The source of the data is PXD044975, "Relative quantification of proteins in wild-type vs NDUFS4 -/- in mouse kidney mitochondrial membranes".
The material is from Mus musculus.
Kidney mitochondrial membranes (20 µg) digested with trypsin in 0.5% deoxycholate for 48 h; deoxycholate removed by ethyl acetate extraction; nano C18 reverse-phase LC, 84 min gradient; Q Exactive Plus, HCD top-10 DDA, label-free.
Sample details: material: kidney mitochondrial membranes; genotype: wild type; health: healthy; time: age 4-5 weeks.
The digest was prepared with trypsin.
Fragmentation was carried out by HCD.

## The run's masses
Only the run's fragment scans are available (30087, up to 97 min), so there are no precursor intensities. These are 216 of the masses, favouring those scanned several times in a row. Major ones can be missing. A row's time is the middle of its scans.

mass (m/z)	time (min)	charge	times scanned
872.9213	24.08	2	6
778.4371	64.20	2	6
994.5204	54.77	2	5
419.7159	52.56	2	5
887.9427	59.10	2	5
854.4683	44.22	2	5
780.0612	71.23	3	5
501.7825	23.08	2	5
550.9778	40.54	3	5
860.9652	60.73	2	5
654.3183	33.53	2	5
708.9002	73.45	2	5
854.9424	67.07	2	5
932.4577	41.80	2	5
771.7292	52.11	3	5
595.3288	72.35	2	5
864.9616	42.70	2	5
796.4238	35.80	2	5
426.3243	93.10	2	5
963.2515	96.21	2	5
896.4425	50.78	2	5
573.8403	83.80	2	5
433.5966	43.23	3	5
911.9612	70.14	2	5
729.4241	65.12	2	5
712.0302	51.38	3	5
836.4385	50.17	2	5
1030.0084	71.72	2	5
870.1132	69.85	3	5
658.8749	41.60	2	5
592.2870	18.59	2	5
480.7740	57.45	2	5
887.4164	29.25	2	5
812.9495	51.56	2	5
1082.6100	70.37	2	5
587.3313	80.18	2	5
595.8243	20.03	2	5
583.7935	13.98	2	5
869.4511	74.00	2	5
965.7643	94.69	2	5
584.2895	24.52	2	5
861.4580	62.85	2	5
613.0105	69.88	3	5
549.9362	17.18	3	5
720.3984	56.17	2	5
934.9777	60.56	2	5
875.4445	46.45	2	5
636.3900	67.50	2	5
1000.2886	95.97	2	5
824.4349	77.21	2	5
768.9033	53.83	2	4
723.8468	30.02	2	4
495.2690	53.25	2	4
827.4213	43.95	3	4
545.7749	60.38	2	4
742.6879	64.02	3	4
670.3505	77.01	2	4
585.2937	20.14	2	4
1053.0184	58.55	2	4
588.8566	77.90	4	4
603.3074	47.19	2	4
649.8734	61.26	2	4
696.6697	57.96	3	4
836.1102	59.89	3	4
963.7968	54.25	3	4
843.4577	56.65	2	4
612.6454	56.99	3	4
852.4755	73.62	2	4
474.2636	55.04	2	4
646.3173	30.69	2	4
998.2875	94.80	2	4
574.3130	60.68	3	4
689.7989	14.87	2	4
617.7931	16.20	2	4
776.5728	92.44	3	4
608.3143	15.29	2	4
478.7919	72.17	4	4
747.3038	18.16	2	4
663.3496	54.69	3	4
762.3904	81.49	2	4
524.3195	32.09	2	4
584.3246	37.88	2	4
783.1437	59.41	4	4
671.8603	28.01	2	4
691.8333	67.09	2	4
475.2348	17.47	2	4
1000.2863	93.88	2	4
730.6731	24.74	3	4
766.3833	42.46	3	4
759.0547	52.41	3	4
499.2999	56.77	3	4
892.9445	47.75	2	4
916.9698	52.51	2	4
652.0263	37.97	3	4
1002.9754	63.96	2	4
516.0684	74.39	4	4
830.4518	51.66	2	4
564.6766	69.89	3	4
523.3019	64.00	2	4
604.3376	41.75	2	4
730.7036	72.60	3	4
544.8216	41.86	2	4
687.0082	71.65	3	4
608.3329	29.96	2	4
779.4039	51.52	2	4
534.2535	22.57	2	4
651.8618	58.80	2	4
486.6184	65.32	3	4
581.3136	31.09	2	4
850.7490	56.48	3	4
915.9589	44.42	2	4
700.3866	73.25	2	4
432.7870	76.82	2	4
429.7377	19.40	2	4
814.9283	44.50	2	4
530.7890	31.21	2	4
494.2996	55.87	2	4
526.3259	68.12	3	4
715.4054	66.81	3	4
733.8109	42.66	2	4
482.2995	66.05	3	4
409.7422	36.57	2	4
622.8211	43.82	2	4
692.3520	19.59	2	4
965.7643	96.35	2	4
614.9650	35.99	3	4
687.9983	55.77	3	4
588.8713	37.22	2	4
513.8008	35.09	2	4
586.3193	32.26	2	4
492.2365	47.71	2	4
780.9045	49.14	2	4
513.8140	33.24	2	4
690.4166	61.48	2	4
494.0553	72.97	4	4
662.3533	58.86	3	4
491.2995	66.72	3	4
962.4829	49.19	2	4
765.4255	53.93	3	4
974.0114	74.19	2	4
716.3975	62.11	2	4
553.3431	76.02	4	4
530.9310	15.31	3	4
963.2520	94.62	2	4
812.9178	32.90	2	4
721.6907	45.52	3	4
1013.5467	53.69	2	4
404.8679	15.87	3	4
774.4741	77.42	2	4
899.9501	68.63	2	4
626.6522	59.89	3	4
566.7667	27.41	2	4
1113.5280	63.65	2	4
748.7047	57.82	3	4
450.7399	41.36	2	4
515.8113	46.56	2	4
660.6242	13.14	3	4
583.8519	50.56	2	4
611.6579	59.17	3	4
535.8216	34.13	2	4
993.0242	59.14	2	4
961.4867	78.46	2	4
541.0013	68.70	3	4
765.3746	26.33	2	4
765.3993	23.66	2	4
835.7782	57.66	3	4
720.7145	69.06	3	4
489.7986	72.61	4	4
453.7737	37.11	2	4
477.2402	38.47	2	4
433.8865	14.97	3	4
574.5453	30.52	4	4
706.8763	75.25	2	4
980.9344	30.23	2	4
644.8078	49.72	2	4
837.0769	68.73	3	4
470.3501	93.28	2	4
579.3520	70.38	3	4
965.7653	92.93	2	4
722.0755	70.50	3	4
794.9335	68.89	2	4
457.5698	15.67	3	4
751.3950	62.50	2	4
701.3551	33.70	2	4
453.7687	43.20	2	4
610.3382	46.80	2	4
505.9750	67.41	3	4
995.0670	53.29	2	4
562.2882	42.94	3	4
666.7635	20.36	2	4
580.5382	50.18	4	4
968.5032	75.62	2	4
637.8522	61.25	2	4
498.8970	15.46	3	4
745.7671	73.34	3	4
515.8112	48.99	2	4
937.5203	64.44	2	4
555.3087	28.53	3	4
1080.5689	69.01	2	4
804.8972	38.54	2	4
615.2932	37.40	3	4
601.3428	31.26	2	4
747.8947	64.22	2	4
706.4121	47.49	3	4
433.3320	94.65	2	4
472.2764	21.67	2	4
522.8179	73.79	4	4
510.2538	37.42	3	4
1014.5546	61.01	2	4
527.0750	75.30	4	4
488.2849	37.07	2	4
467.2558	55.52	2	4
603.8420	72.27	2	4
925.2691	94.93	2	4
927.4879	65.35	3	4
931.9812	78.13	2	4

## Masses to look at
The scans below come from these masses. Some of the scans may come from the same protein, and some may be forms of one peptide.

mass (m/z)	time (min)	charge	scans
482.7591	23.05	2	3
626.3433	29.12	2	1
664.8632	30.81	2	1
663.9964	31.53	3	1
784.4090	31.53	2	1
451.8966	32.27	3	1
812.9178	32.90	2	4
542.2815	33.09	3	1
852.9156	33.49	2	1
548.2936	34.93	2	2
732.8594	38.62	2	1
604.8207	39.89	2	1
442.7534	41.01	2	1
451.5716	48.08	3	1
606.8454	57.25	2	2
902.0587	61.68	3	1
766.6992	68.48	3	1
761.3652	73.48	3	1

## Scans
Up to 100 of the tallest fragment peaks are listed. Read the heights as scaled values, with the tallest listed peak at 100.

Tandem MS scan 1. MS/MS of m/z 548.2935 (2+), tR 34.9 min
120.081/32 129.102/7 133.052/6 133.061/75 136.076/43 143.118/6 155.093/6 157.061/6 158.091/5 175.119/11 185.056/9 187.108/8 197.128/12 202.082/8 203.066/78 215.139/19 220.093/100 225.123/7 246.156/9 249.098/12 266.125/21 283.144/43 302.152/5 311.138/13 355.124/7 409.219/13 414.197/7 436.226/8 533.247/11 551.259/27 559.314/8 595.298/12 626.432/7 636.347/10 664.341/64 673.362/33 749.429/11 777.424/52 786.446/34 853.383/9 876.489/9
Candidate: HQGIDILVSN 0.99
Source protein: Dehydrogenase/reductase SDR family member 4 (Dhrs4, Q99LB2)
Fragment assignments:
mz,ion
133.061,y1
187.108,internal-VS
202.082,y2-18
203.066,y2-17
220.093,y2
249.098,b2-17
266.125,b2
414.197,internal-QGID
436.226,b4
533.247,b5-18
551.259,b5
636.347,a6
664.341,b6
749.429,a7
777.424,b7
876.489,b8

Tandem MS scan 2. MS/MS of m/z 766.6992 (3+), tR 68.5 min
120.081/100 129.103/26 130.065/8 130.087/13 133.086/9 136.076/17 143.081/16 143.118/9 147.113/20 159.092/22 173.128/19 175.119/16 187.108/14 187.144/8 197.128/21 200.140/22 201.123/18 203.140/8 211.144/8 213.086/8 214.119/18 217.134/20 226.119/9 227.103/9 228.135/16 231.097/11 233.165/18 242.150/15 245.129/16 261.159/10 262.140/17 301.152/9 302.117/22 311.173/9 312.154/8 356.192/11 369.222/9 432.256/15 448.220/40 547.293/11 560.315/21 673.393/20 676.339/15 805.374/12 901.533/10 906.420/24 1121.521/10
Candidate: AAVNPFFGNLM[Oxidation]DVTEEVWDK 0.99
Source protein: Dehydrogenase/reductase SDR family member 4 (Dhrs4, Q99LB2)
Fragment assignments:
mz,ion
120.081,Imm-F
129.103,y1-18
130.087,y1-17
143.081,b2
147.113,y1
159.092,Imm-W
173.128,internal-VT-28
200.140,internal-NL-28
201.123,internal-VT
213.086,internal-TE-18
214.119,internal-VN
217.134,internal-PF-28
228.135,internal-NL
231.097,internal-TE
242.150,b3
245.129,internal-PF
262.140,y2
302.117,internal-WD
311.173,internal-VNP
356.192,b4
448.220,y3
547.293,y4
676.339,y5
805.374,y6
906.420,y7

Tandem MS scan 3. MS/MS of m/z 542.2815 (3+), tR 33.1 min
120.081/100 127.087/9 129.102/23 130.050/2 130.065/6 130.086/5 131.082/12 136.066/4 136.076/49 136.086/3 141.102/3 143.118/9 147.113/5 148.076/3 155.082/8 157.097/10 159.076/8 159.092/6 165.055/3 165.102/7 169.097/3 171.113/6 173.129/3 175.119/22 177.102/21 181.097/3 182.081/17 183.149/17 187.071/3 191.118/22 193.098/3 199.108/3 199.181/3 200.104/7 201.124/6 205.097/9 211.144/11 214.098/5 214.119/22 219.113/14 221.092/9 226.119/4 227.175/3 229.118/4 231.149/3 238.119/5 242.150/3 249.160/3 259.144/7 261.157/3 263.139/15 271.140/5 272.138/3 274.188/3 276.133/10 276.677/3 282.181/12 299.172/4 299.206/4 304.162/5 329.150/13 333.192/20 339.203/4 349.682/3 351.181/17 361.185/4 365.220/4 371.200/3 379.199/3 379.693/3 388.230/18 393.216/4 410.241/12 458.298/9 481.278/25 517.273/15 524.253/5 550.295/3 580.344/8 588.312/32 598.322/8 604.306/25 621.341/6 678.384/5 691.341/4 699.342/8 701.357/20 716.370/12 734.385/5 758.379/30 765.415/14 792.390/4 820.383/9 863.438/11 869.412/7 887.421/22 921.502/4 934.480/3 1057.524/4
Candidate: GTPLAQAVEGPSENVR 0.99
Source protein: Cytochrome b-c1 complex subunit 1, mitochondrial (Uqcrc1, Q9CZ13)
Fragment assignments:
mz,ion
131.082,a2
159.076,b2
175.119,y1
238.119,b3-18
271.140,internal-AQA
274.188,y2
282.181,internal-PLA
299.172,internal-QAV
351.181,y6^2
371.200,y3-17
379.693,y7^2
388.230,y3
410.241,internal-PLAQ
481.278,internal-PLAQA
517.273,y4
550.295,b6-18
580.344,internal-PLAQAV
604.306,y5
621.341,b7-18
701.357,y6
758.379,y7
869.412,y8-18
887.421,y8
1057.524,y10

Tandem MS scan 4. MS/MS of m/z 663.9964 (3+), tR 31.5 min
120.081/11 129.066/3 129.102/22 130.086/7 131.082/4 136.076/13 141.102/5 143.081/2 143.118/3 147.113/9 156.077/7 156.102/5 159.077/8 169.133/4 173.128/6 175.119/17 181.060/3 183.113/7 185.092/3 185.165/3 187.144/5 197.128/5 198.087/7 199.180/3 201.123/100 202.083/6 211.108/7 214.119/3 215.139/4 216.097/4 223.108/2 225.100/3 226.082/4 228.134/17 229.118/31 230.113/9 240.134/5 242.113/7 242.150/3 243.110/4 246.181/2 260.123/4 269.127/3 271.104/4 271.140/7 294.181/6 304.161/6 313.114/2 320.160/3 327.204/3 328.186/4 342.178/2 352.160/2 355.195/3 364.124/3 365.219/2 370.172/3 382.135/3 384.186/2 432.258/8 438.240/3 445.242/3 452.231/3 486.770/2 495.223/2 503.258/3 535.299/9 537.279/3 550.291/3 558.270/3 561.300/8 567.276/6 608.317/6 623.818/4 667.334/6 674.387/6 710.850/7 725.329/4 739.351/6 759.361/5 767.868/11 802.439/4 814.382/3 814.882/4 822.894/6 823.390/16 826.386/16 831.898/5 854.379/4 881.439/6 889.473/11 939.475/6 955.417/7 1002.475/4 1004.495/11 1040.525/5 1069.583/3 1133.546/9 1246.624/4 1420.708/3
Candidate: DIVQNSSLEDSQIEKER 0.99
Source protein: Cytochrome b-c1 complex subunit 1, mitochondrial (Uqcrc1, Q9CZ13)
Fragment assignments:
mz,ion
175.119,y1
198.087,internal-SQ-18
201.123,a2
202.083,internal-NS
211.108,b2-18
216.097,internal-SQ
228.134,internal-VQ
229.118,b2
242.150,internal-QI
243.110,internal-QN
304.161,y2
328.186,b3
342.178,internal-VQN
432.258,y3
438.240,b4-18
445.242,y7^2
558.270,y9-18^2
561.300,y4
567.276,y9^2
623.818,y10^2
667.334,y11^2
674.387,y5
710.850,y12^2
759.361,y13-17^2
767.868,y13^2
802.439,y6
822.894,y14-18^2
823.390,y14-17^2
831.898,y14^2
881.439,y15^2
889.473,y7
1004.495,y8
1133.546,y9
1246.624,y10
1420.708,y12

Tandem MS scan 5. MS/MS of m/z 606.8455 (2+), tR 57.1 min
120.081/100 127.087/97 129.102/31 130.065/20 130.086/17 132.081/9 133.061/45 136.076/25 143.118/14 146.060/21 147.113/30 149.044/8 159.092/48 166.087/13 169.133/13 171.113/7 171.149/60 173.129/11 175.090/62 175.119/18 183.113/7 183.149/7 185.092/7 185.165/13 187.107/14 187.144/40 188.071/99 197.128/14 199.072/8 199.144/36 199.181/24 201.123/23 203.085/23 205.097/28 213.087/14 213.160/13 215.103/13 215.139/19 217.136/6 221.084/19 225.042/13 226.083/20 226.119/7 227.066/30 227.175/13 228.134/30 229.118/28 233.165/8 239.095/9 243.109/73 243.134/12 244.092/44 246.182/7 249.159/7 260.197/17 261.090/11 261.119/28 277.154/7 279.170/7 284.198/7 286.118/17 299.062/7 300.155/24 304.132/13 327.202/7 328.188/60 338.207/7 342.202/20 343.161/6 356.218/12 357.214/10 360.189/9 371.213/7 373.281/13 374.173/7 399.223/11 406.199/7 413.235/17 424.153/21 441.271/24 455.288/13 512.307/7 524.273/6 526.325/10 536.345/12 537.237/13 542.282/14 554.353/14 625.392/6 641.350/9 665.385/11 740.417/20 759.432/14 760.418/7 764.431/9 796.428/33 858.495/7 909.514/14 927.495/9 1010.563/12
Candidate: VVELLADIVQN 0.99
Source protein: Cytochrome b-c1 complex subunit 1, mitochondrial (Uqcrc1, Q9CZ13)
Fragment assignments:
mz,ion
133.061,y1
171.149,a2
199.144,b2
243.109,y2-18
244.092,y2-17
261.119,y2
328.188,b3
343.161,y3-17
360.189,y3
441.271,b4
536.345,b5-18
554.353,b5
625.392,b6
740.417,b7

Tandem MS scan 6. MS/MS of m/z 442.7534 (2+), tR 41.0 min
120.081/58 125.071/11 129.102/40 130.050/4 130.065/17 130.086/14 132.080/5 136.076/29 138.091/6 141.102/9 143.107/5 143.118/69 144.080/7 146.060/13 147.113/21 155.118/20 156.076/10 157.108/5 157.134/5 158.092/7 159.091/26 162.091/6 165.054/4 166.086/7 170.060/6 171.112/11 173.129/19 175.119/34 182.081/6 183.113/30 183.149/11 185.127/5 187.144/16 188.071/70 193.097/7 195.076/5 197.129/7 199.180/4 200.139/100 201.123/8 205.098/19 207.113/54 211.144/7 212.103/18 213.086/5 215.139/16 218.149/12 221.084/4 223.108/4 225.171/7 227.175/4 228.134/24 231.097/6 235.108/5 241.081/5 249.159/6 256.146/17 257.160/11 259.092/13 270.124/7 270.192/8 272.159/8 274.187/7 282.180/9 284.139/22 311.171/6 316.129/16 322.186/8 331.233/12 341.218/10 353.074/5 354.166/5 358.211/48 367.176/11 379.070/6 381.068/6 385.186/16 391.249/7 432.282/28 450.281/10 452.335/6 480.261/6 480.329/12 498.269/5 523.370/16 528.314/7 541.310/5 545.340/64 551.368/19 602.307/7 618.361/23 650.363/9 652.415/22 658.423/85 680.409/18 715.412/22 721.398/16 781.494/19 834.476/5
Candidate: RIPLAEW 0.35
Source protein: Cytochrome b-c1 complex subunit 1, mitochondrial (Uqcrc1, Q9CZ13), if the peptide is right
Fragment assignments:
mz,ion
159.091,Imm-W
205.098,y1
270.192,b2
316.129,y2-18
452.335,a4
480.329,b4
523.370,a5
551.368,b5
652.415,a6
680.409,b6

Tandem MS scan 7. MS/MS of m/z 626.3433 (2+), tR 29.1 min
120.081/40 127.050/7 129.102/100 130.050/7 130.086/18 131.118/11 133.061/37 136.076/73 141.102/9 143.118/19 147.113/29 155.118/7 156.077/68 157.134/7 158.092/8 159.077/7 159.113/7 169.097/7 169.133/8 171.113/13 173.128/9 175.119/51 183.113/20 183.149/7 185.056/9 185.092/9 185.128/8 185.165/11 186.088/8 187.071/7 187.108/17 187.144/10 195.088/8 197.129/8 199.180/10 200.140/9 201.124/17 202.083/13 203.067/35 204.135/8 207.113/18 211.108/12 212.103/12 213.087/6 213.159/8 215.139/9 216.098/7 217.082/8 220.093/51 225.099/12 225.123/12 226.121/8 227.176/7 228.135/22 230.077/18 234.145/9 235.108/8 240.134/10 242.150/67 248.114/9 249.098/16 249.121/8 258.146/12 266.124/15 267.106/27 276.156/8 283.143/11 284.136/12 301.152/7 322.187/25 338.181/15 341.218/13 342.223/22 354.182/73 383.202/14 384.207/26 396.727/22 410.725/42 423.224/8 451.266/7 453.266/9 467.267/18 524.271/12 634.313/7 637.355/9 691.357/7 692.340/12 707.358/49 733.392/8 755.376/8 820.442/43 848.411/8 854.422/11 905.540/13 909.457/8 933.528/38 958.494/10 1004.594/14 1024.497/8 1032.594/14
Relative to scan 1, this peptide measures about 156.10 Da heavier. Recurring here: scan 1's y1 and y2. Shifted by that mass: scan 1's b5 to 707.358 (b6 here), b6 to 820.442 (b7 here), b7 to 933.528 (b8 here), b8 to 1032.594 (b9 here).
Candidate: RHQGIDILVSN 0.99
Source protein: Dehydrogenase/reductase SDR family member 4 (Dhrs4, Q99LB2)
Fragment assignments:
mz,ion
133.061,y1
202.083,y2-18
203.067,y2-17
220.093,y2
276.156,b2-18
301.152,y3-18
354.182,b6^2
410.725,b7^2
467.267,b8^2
707.358,b6
820.442,b7
933.528,b8
1004.594,a9
1032.594,b9

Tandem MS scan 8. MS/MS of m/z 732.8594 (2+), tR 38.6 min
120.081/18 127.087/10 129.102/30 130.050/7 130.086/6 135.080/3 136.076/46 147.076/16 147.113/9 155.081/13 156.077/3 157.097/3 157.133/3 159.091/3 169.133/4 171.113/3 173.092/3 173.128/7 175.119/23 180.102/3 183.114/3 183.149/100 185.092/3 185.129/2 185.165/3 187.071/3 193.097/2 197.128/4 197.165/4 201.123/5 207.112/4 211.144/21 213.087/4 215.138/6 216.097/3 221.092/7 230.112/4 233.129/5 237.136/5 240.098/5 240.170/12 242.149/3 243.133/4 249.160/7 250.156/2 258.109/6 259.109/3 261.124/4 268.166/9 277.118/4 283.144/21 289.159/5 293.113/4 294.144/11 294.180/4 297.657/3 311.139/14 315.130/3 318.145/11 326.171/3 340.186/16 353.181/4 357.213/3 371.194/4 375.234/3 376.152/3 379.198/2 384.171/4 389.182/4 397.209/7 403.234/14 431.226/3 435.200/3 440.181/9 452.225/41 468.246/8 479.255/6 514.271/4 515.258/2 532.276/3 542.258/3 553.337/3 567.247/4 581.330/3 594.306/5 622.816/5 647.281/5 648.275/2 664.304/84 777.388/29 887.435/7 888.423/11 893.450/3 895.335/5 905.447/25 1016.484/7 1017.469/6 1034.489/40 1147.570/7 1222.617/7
Candidate: YGPIEQLPDYNR 0.99
Source protein: Cytochrome b-c1 complex subunit 1, mitochondrial (Uqcrc1, Q9CZ13)
Fragment assignments:
mz,ion
136.076,Imm-Y
175.119,y1
193.097,a2
221.092,b2
268.166,internal-GPI
289.159,y2
318.145,b3
326.171,internal-LPD
340.186,internal-PIE
353.181,internal-IEQ-18
371.194,internal-IEQ
376.152,internal-PDY
397.209,internal-GPIE
403.234,a4
431.226,b4
435.200,y3-17
452.225,y3
468.246,internal-PIEQ
542.258,b5-18
567.247,y4
581.330,internal-PIEQL
622.816,y10^2
647.281,y5-17
664.304,y5
777.388,y6
887.435,y7-18
888.423,y7-17
905.447,y7
1016.484,y8-18
1017.469,y8-17
1034.489,y8
1147.570,y9

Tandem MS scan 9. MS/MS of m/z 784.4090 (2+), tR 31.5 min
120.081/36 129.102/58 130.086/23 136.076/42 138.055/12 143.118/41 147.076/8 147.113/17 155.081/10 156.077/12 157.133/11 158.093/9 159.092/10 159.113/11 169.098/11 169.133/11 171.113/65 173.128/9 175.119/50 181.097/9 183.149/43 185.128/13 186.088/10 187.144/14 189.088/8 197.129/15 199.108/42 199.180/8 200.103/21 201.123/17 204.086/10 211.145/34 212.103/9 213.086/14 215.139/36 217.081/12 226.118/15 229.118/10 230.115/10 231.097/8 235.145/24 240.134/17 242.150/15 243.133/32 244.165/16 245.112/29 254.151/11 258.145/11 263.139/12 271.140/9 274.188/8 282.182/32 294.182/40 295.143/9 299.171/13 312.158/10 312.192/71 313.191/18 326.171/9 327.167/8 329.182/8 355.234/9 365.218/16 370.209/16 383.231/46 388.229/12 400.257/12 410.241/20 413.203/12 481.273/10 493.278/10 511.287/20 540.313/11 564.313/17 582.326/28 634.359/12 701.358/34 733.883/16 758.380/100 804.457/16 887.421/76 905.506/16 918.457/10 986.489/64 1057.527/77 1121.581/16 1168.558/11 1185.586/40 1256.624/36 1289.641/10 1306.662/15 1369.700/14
Compared with scan 3, the neutral mass is about 57.02 Da lighter. Recurring here: scan 3's y1, y2, y3, y6, y7, y8 and y10.
Candidate: TPLAQAVEGPSENVR 0.99
Source protein: Cytochrome b-c1 complex subunit 1, mitochondrial (Uqcrc1, Q9CZ13)
Fragment assignments:
mz,ion
155.081,internal-GP
157.133,internal-LA-28
158.093,y1-17
171.113,a2
175.119,y1
181.097,b2-18
183.149,internal-PL-28
185.128,internal-LA
189.088,internal-SE-28
199.108,b2
200.103,internal-AQ
201.123,internal-VE-28
211.145,internal-PL
217.081,internal-SE
229.118,internal-VE
271.140,internal-AQA
274.188,y2
282.182,internal-PLA
294.182,b3-18
299.171,internal-QAV
312.192,b3
355.234,a4
365.218,b4-18
370.209,internal-AQAV
383.231,b4
388.229,y3
410.241,internal-PLAQ
481.273,internal-PLAQA
493.278,b5-18
511.287,b5
564.313,b6-18
582.326,b6
701.358,y6
733.883,y14^2
758.380,y7
887.421,y8
986.489,y9
1057.527,y10
1168.558,y11-17
1185.586,y11
1256.624,y12
1369.700,y13

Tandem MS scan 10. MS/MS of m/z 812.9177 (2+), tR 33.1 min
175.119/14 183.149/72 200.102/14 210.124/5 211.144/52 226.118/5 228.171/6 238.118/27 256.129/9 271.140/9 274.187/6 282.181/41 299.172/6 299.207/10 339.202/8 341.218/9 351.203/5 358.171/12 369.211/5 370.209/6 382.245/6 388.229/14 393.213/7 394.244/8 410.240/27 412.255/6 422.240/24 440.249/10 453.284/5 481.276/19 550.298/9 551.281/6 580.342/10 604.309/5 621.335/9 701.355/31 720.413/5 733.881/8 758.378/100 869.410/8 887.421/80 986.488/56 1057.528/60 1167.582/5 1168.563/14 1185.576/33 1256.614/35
Same neutral mass as scan 3, in a different charge state and at about the same time. Recurring here: scan 3's y1, y2, y3, y5, y6, y7, y8 and y10.
Candidate: GTPLAQAVEGPSENVR 0.99
Source protein: Cytochrome b-c1 complex subunit 1, mitochondrial (Uqcrc1, Q9CZ13)
Fragment assignments:
mz,ion
175.119,y1
183.149,internal-PL-28
200.102,internal-AQ
211.144,internal-PL
238.118,b3-18
256.129,b3
271.140,internal-AQA
274.187,y2
282.181,internal-PLA
299.172,internal-QAV
341.218,a4
351.203,b4-18
369.211,b4
370.209,internal-AQAV
388.229,y3
410.240,internal-PLAQ
412.255,a5
422.240,b5-18
440.249,b5
481.276,internal-PLAQA
550.298,b6-18
551.281,b6-17
580.342,internal-PLAQAV
604.309,y5
621.335,b7-18
701.355,y6
720.413,b8-18
733.881,y14^2
758.378,y7
869.410,y8-18
887.421,y8
986.488,y9
1057.528,y10
1167.582,y11-18
1168.563,y11-17
1185.576,y11
1256.614,y12

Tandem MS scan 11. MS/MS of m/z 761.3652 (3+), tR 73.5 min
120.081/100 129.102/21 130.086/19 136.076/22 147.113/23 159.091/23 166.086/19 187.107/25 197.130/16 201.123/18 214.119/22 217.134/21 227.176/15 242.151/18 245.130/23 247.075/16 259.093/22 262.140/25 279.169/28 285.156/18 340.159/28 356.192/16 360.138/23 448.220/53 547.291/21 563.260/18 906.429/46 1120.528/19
Relative to scan 2, the neutral mass is about 16.00 Da lighter. Recurring here: that scan's b3, b4, y1, y2, y3, y4 and y7.
Candidate: AAVNPFFGNLMDVTEEVWDK 0.90
Source protein: Dehydrogenase/reductase SDR family member 4 (Dhrs4, Q99LB2)
Fragment assignments:
mz,ion
120.081,Imm-F
129.102,y1-18
130.086,y1-17
147.113,y1
159.091,Imm-W
201.123,internal-VT
214.119,internal-VN
217.134,internal-PF-28
242.151,b3
245.130,internal-PF
247.075,internal-MD
259.093,internal-EE
262.140,y2
285.156,internal-AVN
356.192,b4
360.138,internal-TEE
448.220,y3
547.291,y4
563.260,internal-PFFGN
906.429,y7
1120.528,y9

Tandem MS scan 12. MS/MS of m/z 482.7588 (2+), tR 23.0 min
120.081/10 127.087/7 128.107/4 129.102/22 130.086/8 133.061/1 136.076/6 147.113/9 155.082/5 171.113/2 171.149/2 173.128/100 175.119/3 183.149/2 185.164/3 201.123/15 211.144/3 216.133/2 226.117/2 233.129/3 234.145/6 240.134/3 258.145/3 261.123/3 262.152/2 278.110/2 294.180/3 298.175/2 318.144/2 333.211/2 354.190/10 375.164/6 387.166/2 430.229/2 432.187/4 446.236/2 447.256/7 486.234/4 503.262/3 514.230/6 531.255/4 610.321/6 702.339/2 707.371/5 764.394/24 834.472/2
Candidate: SLGPYNVSK 0.99
Source protein: Dehydrogenase/reductase SDR family member 4 (Dhrs4, Q99LB2)
Fragment assignments:
mz,ion
127.087,internal-GP-28
129.102,y1-18
130.086,y1-17
136.076,Imm-Y
147.113,y1
155.082,internal-GP
171.113,internal-LG
173.128,a2
201.123,b2
216.133,y2-18
233.129,internal-PY-28
234.145,y2
240.134,b3-18
258.145,b3
261.123,internal-PY
318.144,internal-GPY
333.211,y3
354.190,y6^2
375.164,internal-PYN
430.229,y4-17
432.187,internal-GPYN
447.256,y4
610.321,y5
707.371,y6
764.394,y7

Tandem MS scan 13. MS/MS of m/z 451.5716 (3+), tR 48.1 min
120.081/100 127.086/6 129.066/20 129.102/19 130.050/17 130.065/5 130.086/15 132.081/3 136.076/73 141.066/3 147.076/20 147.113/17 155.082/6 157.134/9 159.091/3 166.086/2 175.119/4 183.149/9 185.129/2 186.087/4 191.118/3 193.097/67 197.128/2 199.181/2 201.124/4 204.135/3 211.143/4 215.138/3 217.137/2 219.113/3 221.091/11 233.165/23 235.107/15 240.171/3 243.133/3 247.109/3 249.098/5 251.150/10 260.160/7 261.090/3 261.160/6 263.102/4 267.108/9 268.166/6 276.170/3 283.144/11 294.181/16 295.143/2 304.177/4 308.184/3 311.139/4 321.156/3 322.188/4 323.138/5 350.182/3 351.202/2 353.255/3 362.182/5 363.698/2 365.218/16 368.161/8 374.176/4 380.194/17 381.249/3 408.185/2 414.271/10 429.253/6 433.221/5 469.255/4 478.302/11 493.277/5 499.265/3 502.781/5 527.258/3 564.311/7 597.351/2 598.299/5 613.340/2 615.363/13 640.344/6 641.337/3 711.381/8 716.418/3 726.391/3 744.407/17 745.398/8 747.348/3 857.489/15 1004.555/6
Candidate: GAGYFLEHLAFK 0.99
Source protein: Cytochrome b-c1 complex subunit 1, mitochondrial (Uqcrc1, Q9CZ13)
Fragment assignments:
mz,ion
120.081,Imm-F
129.066,b2
129.102,y1-18
130.086,y1-17
136.076,Imm-Y
147.113,y1
157.134,internal-LA-28
185.129,internal-LA
186.087,b3
191.118,internal-AF-28
193.097,internal-GY-28
215.138,internal-LE-28
219.113,internal-AF
221.091,internal-GY
233.165,internal-FL-28
243.133,internal-LE
249.098,internal-EH-18
251.150,internal-HL
261.160,internal-FL
267.108,internal-EH
276.170,y2-18
283.144,internal-YF-28
294.181,y2
308.184,y5^2
311.139,internal-YF
322.188,internal-HLA
362.182,internal-LEH-18
363.698,y6-18^2
365.218,y3
368.161,internal-GYF
380.194,internal-LEH
469.255,internal-HLAF
478.302,y4
493.277,internal-LEHL
502.781,y8^2
527.258,internal-FLEH
615.363,y5
726.391,y6-18
744.407,y6
857.489,y7
1004.555,y8

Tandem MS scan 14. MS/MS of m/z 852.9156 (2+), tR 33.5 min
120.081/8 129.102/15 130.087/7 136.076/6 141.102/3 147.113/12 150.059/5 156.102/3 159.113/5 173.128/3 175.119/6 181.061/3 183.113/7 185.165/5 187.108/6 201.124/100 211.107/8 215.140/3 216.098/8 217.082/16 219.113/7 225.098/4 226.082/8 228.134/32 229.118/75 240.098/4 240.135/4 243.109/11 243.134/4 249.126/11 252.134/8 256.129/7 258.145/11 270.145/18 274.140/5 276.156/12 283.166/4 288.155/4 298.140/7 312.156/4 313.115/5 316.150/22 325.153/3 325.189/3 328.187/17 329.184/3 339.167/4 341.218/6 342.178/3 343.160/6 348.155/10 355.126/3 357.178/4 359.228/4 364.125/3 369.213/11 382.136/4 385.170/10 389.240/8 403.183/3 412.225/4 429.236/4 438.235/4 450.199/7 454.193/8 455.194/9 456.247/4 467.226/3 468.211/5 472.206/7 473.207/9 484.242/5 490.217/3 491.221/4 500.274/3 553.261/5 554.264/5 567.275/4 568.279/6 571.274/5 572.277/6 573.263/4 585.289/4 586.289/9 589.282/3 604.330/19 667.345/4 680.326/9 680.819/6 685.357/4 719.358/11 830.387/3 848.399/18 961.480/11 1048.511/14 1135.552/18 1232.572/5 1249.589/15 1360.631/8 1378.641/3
Against scan 4, the neutral mass is about 285.15 Da lighter. Recurring here: scan 4's b2 and b3. Shifted by that mass: that scan's y3 to 147.113 (y1 here), y4 to 276.156 (y2 here), y5 to 389.240 (y3 here), y7 to 604.330 (y5 here), y8 to 719.358 (y6 here).
Candidate: DIVQNSSLEDSQIEK 0.99
Source protein: Cytochrome b-c1 complex subunit 1, mitochondrial (Uqcrc1, Q9CZ13)
Fragment assignments:
mz,ion
129.102,y1-18
130.087,y1-17
147.113,y1
201.124,a2
211.107,b2-18
215.140,internal-LE-28
216.098,internal-SQ
228.134,internal-VQ
229.118,b2
243.109,internal-QN
243.134,internal-LE
258.145,y2-18
270.145,internal-SSL-18
276.156,y2
288.155,internal-SSL
328.187,b3
329.184,internal-SQI
341.218,internal-IVQ
342.178,internal-VQN
389.240,y3
438.235,b4-18
456.247,b4
500.274,y4-17
553.261,b5-17
568.279,y10^2
604.330,y5
680.326,y12-18^2
680.819,y12-17^2
719.358,y6
830.387,y7-18
848.399,y7
961.480,y8
1048.511,y9
1135.552,y10
1232.572,y11-17
1249.589,y11
1360.631,y12-17

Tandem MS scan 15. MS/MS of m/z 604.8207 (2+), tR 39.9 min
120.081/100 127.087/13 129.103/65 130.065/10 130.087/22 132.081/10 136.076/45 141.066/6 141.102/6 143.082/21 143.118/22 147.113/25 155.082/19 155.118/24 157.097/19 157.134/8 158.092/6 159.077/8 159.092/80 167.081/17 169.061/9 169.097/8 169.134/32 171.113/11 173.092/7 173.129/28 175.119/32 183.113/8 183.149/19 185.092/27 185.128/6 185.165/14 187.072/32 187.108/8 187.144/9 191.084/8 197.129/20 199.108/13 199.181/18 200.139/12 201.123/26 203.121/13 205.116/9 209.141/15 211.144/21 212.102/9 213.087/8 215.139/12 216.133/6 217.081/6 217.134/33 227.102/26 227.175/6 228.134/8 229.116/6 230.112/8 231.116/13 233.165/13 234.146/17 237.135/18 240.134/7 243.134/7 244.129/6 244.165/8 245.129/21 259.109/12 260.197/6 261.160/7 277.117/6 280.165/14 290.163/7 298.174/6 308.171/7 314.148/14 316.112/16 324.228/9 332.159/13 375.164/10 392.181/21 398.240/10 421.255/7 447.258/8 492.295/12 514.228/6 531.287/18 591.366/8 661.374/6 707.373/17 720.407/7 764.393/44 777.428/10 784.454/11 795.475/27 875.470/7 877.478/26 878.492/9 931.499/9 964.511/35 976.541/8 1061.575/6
Against scan 12, the neutral mass is about 244.12 Da heavier. Recurring here: that scan's y1, y2, y4, y6 and y7.
Candidate: FPSLGPYNVSK 0.99
Source protein: Dehydrogenase/reductase SDR family member 4 (Dhrs4, Q99LB2)
Fragment assignments:
mz,ion
120.081,Imm-F
129.103,y1-18
130.087,y1-17
136.076,Imm-Y
147.113,y1
216.133,y2-18
217.134,a2
234.146,y2
245.129,b2
280.165,internal-PSL-18
298.174,internal-PSL
314.148,b3-18
332.159,b3
375.164,internal-PYN
447.258,y4
531.287,y10^2
707.373,y6
764.393,y7
877.478,y8
964.511,y9

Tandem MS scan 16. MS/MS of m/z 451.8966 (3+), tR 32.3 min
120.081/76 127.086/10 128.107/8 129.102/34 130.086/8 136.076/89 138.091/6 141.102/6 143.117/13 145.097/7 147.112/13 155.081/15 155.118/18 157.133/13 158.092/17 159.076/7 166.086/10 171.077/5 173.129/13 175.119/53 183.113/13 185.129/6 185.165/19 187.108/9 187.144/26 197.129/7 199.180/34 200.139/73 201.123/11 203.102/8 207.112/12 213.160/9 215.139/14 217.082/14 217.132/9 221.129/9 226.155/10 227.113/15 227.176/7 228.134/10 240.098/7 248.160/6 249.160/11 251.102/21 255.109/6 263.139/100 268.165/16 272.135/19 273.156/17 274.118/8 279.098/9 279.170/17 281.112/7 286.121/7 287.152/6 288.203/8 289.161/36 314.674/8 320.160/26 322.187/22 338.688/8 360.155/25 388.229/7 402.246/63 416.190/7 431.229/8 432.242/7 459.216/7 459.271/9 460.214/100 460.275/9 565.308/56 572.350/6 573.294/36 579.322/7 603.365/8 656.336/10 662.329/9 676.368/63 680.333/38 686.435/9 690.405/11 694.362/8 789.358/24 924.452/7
Candidate: SRTDLTDYLNR 0.99
Source protein: Cytochrome b-c1 complex subunit 1, mitochondrial (Uqcrc1, Q9CZ13)
Fragment assignments:
mz,ion
136.076,Imm-Y
158.092,y1-17
175.119,y1
227.113,b2-17
272.135,y2-17
287.152,b5^2
289.161,y2
402.246,y3
460.214,b4
565.308,y4
573.294,b5
656.336,b6-18
662.329,y5-18
680.333,y5

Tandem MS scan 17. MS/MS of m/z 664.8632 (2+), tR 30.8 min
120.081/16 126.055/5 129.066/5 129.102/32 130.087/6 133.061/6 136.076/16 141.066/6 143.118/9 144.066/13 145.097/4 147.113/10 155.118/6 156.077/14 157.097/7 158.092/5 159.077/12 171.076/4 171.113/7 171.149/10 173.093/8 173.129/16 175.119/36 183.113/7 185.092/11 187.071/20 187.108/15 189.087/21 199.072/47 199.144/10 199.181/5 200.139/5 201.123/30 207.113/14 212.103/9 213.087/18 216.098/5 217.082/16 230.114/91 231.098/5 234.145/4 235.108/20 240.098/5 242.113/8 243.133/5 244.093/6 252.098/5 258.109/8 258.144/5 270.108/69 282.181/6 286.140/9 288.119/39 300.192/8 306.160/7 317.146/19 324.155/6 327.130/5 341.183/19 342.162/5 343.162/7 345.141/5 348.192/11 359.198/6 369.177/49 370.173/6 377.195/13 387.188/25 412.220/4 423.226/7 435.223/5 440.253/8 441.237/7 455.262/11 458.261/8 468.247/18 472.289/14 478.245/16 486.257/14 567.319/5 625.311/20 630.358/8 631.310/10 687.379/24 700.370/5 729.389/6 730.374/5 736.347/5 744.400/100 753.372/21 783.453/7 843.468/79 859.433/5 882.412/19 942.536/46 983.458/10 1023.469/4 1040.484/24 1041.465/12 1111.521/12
Candidate: GETVVVGGGTPSRL 0.99
Source protein: Dehydrogenase/reductase SDR family member 4 (Dhrs4, Q99LB2)
Fragment assignments:
mz,ion
159.077,a2
187.071,b2
216.098,internal-GGT
270.108,b3-18
282.181,internal-TVV-18
286.140,internal-TPS
288.119,b3
300.192,internal-TVV
343.162,internal-GTPS
369.177,b4-18
387.188,b4
455.262,y4-17
458.261,a5
468.247,b5-18
472.289,y4
486.257,b5
567.319,b6-18
630.358,y6
687.379,y7
744.400,y8
843.468,y9
942.536,y10

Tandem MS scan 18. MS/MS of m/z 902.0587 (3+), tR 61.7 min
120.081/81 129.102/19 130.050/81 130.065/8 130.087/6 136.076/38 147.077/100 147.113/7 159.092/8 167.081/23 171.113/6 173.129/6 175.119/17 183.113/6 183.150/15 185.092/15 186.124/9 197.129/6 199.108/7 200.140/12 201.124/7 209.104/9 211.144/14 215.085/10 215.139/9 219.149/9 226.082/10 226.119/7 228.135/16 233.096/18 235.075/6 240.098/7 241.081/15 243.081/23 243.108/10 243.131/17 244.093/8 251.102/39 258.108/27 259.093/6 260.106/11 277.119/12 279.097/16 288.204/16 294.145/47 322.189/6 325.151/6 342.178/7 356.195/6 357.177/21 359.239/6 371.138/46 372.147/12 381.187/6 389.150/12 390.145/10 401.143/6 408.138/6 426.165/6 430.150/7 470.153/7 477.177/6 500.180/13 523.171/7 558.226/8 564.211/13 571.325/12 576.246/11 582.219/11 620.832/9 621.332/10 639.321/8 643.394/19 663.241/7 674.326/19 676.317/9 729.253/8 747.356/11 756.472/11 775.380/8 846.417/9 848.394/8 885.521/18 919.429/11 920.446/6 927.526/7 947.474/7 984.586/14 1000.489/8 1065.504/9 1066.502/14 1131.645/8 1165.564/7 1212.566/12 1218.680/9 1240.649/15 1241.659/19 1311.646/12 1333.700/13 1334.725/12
Candidate: EMQENDASM[Oxidation]QNVVFDYLHATAFQ 0.90
Source protein: Cytochrome b-c1 complex subunit 1, mitochondrial (Uqcrc1, Q9CZ13)
Fragment assignments:
mz,ion
120.081,Imm-F
130.050,y1-17
136.076,Imm-Y
147.077,y1
233.096,a2
243.081,b2-18
277.119,y2-17
294.145,y2
322.189,internal-LHA
342.178,internal-QNV
371.138,b3-18
381.187,internal-HATA
389.150,b3
390.145,internal-M[Oxidation]QN
426.165,internal-FDY
477.177,internal-SM[Oxidation]QN
500.180,b4-18
674.326,y6
729.253,b6-18
1065.504,y9
1212.566,y10
1311.646,y11

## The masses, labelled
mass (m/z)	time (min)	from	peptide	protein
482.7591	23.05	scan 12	SLGPYNVSK	Dhrs4
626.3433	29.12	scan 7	RHQGIDILVSN	Dhrs4
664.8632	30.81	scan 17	GETVVVGGGTPSRL	Dhrs4
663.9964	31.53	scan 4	DIVQNSSLEDSQIEKER	Uqcrc1
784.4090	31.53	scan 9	TPLAQAVEGPSENVR	Uqcrc1
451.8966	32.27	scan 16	SRTDLTDYLNR	Uqcrc1
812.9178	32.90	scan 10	GTPLAQAVEGPSENVR	Uqcrc1
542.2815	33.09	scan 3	GTPLAQAVEGPSENVR	Uqcrc1
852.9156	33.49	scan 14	DIVQNSSLEDSQIEK	Uqcrc1
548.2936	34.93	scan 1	HQGIDILVSN	Dhrs4
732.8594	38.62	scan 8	YGPIEQLPDYNR	Uqcrc1
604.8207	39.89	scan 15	FPSLGPYNVSK	Dhrs4
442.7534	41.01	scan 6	RIPLAEW (only a guess)	Uqcrc1, if the peptide is right
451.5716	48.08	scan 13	GAGYFLEHLAFK	Uqcrc1
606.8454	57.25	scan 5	VVELLADIVQN	Uqcrc1
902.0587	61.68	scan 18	EMQENDASM[Oxidation]QNVVFDYLHATAFQ	Uqcrc1
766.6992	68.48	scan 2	AAVNPFFGNLM[Oxidation]DVTEEVWDK	Dhrs4
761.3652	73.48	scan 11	AAVNPFFGNLMDVTEEVWDK	Dhrs4

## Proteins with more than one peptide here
- Scans 1, 2, 7, 11, 12, 15 and 17: 6 peptides of Dehydrogenase/reductase SDR family member 4 (Dhrs4, Q99LB2). These scans cover residues 107-137, 177-187 and 266-279 of its 279 residues.
- Scans 3, 4, 5, 8, 9, 10, 13, 14, 16 and 18: 9 peptides of Cytochrome b-c1 complex subunit 1, mitochondrial (Uqcrc1, Q9CZ13). These scans cover residues 88-99, 143-165, 171-209, 212-222 and 459-470 of its 480 residues. Scan 6 may belong here too.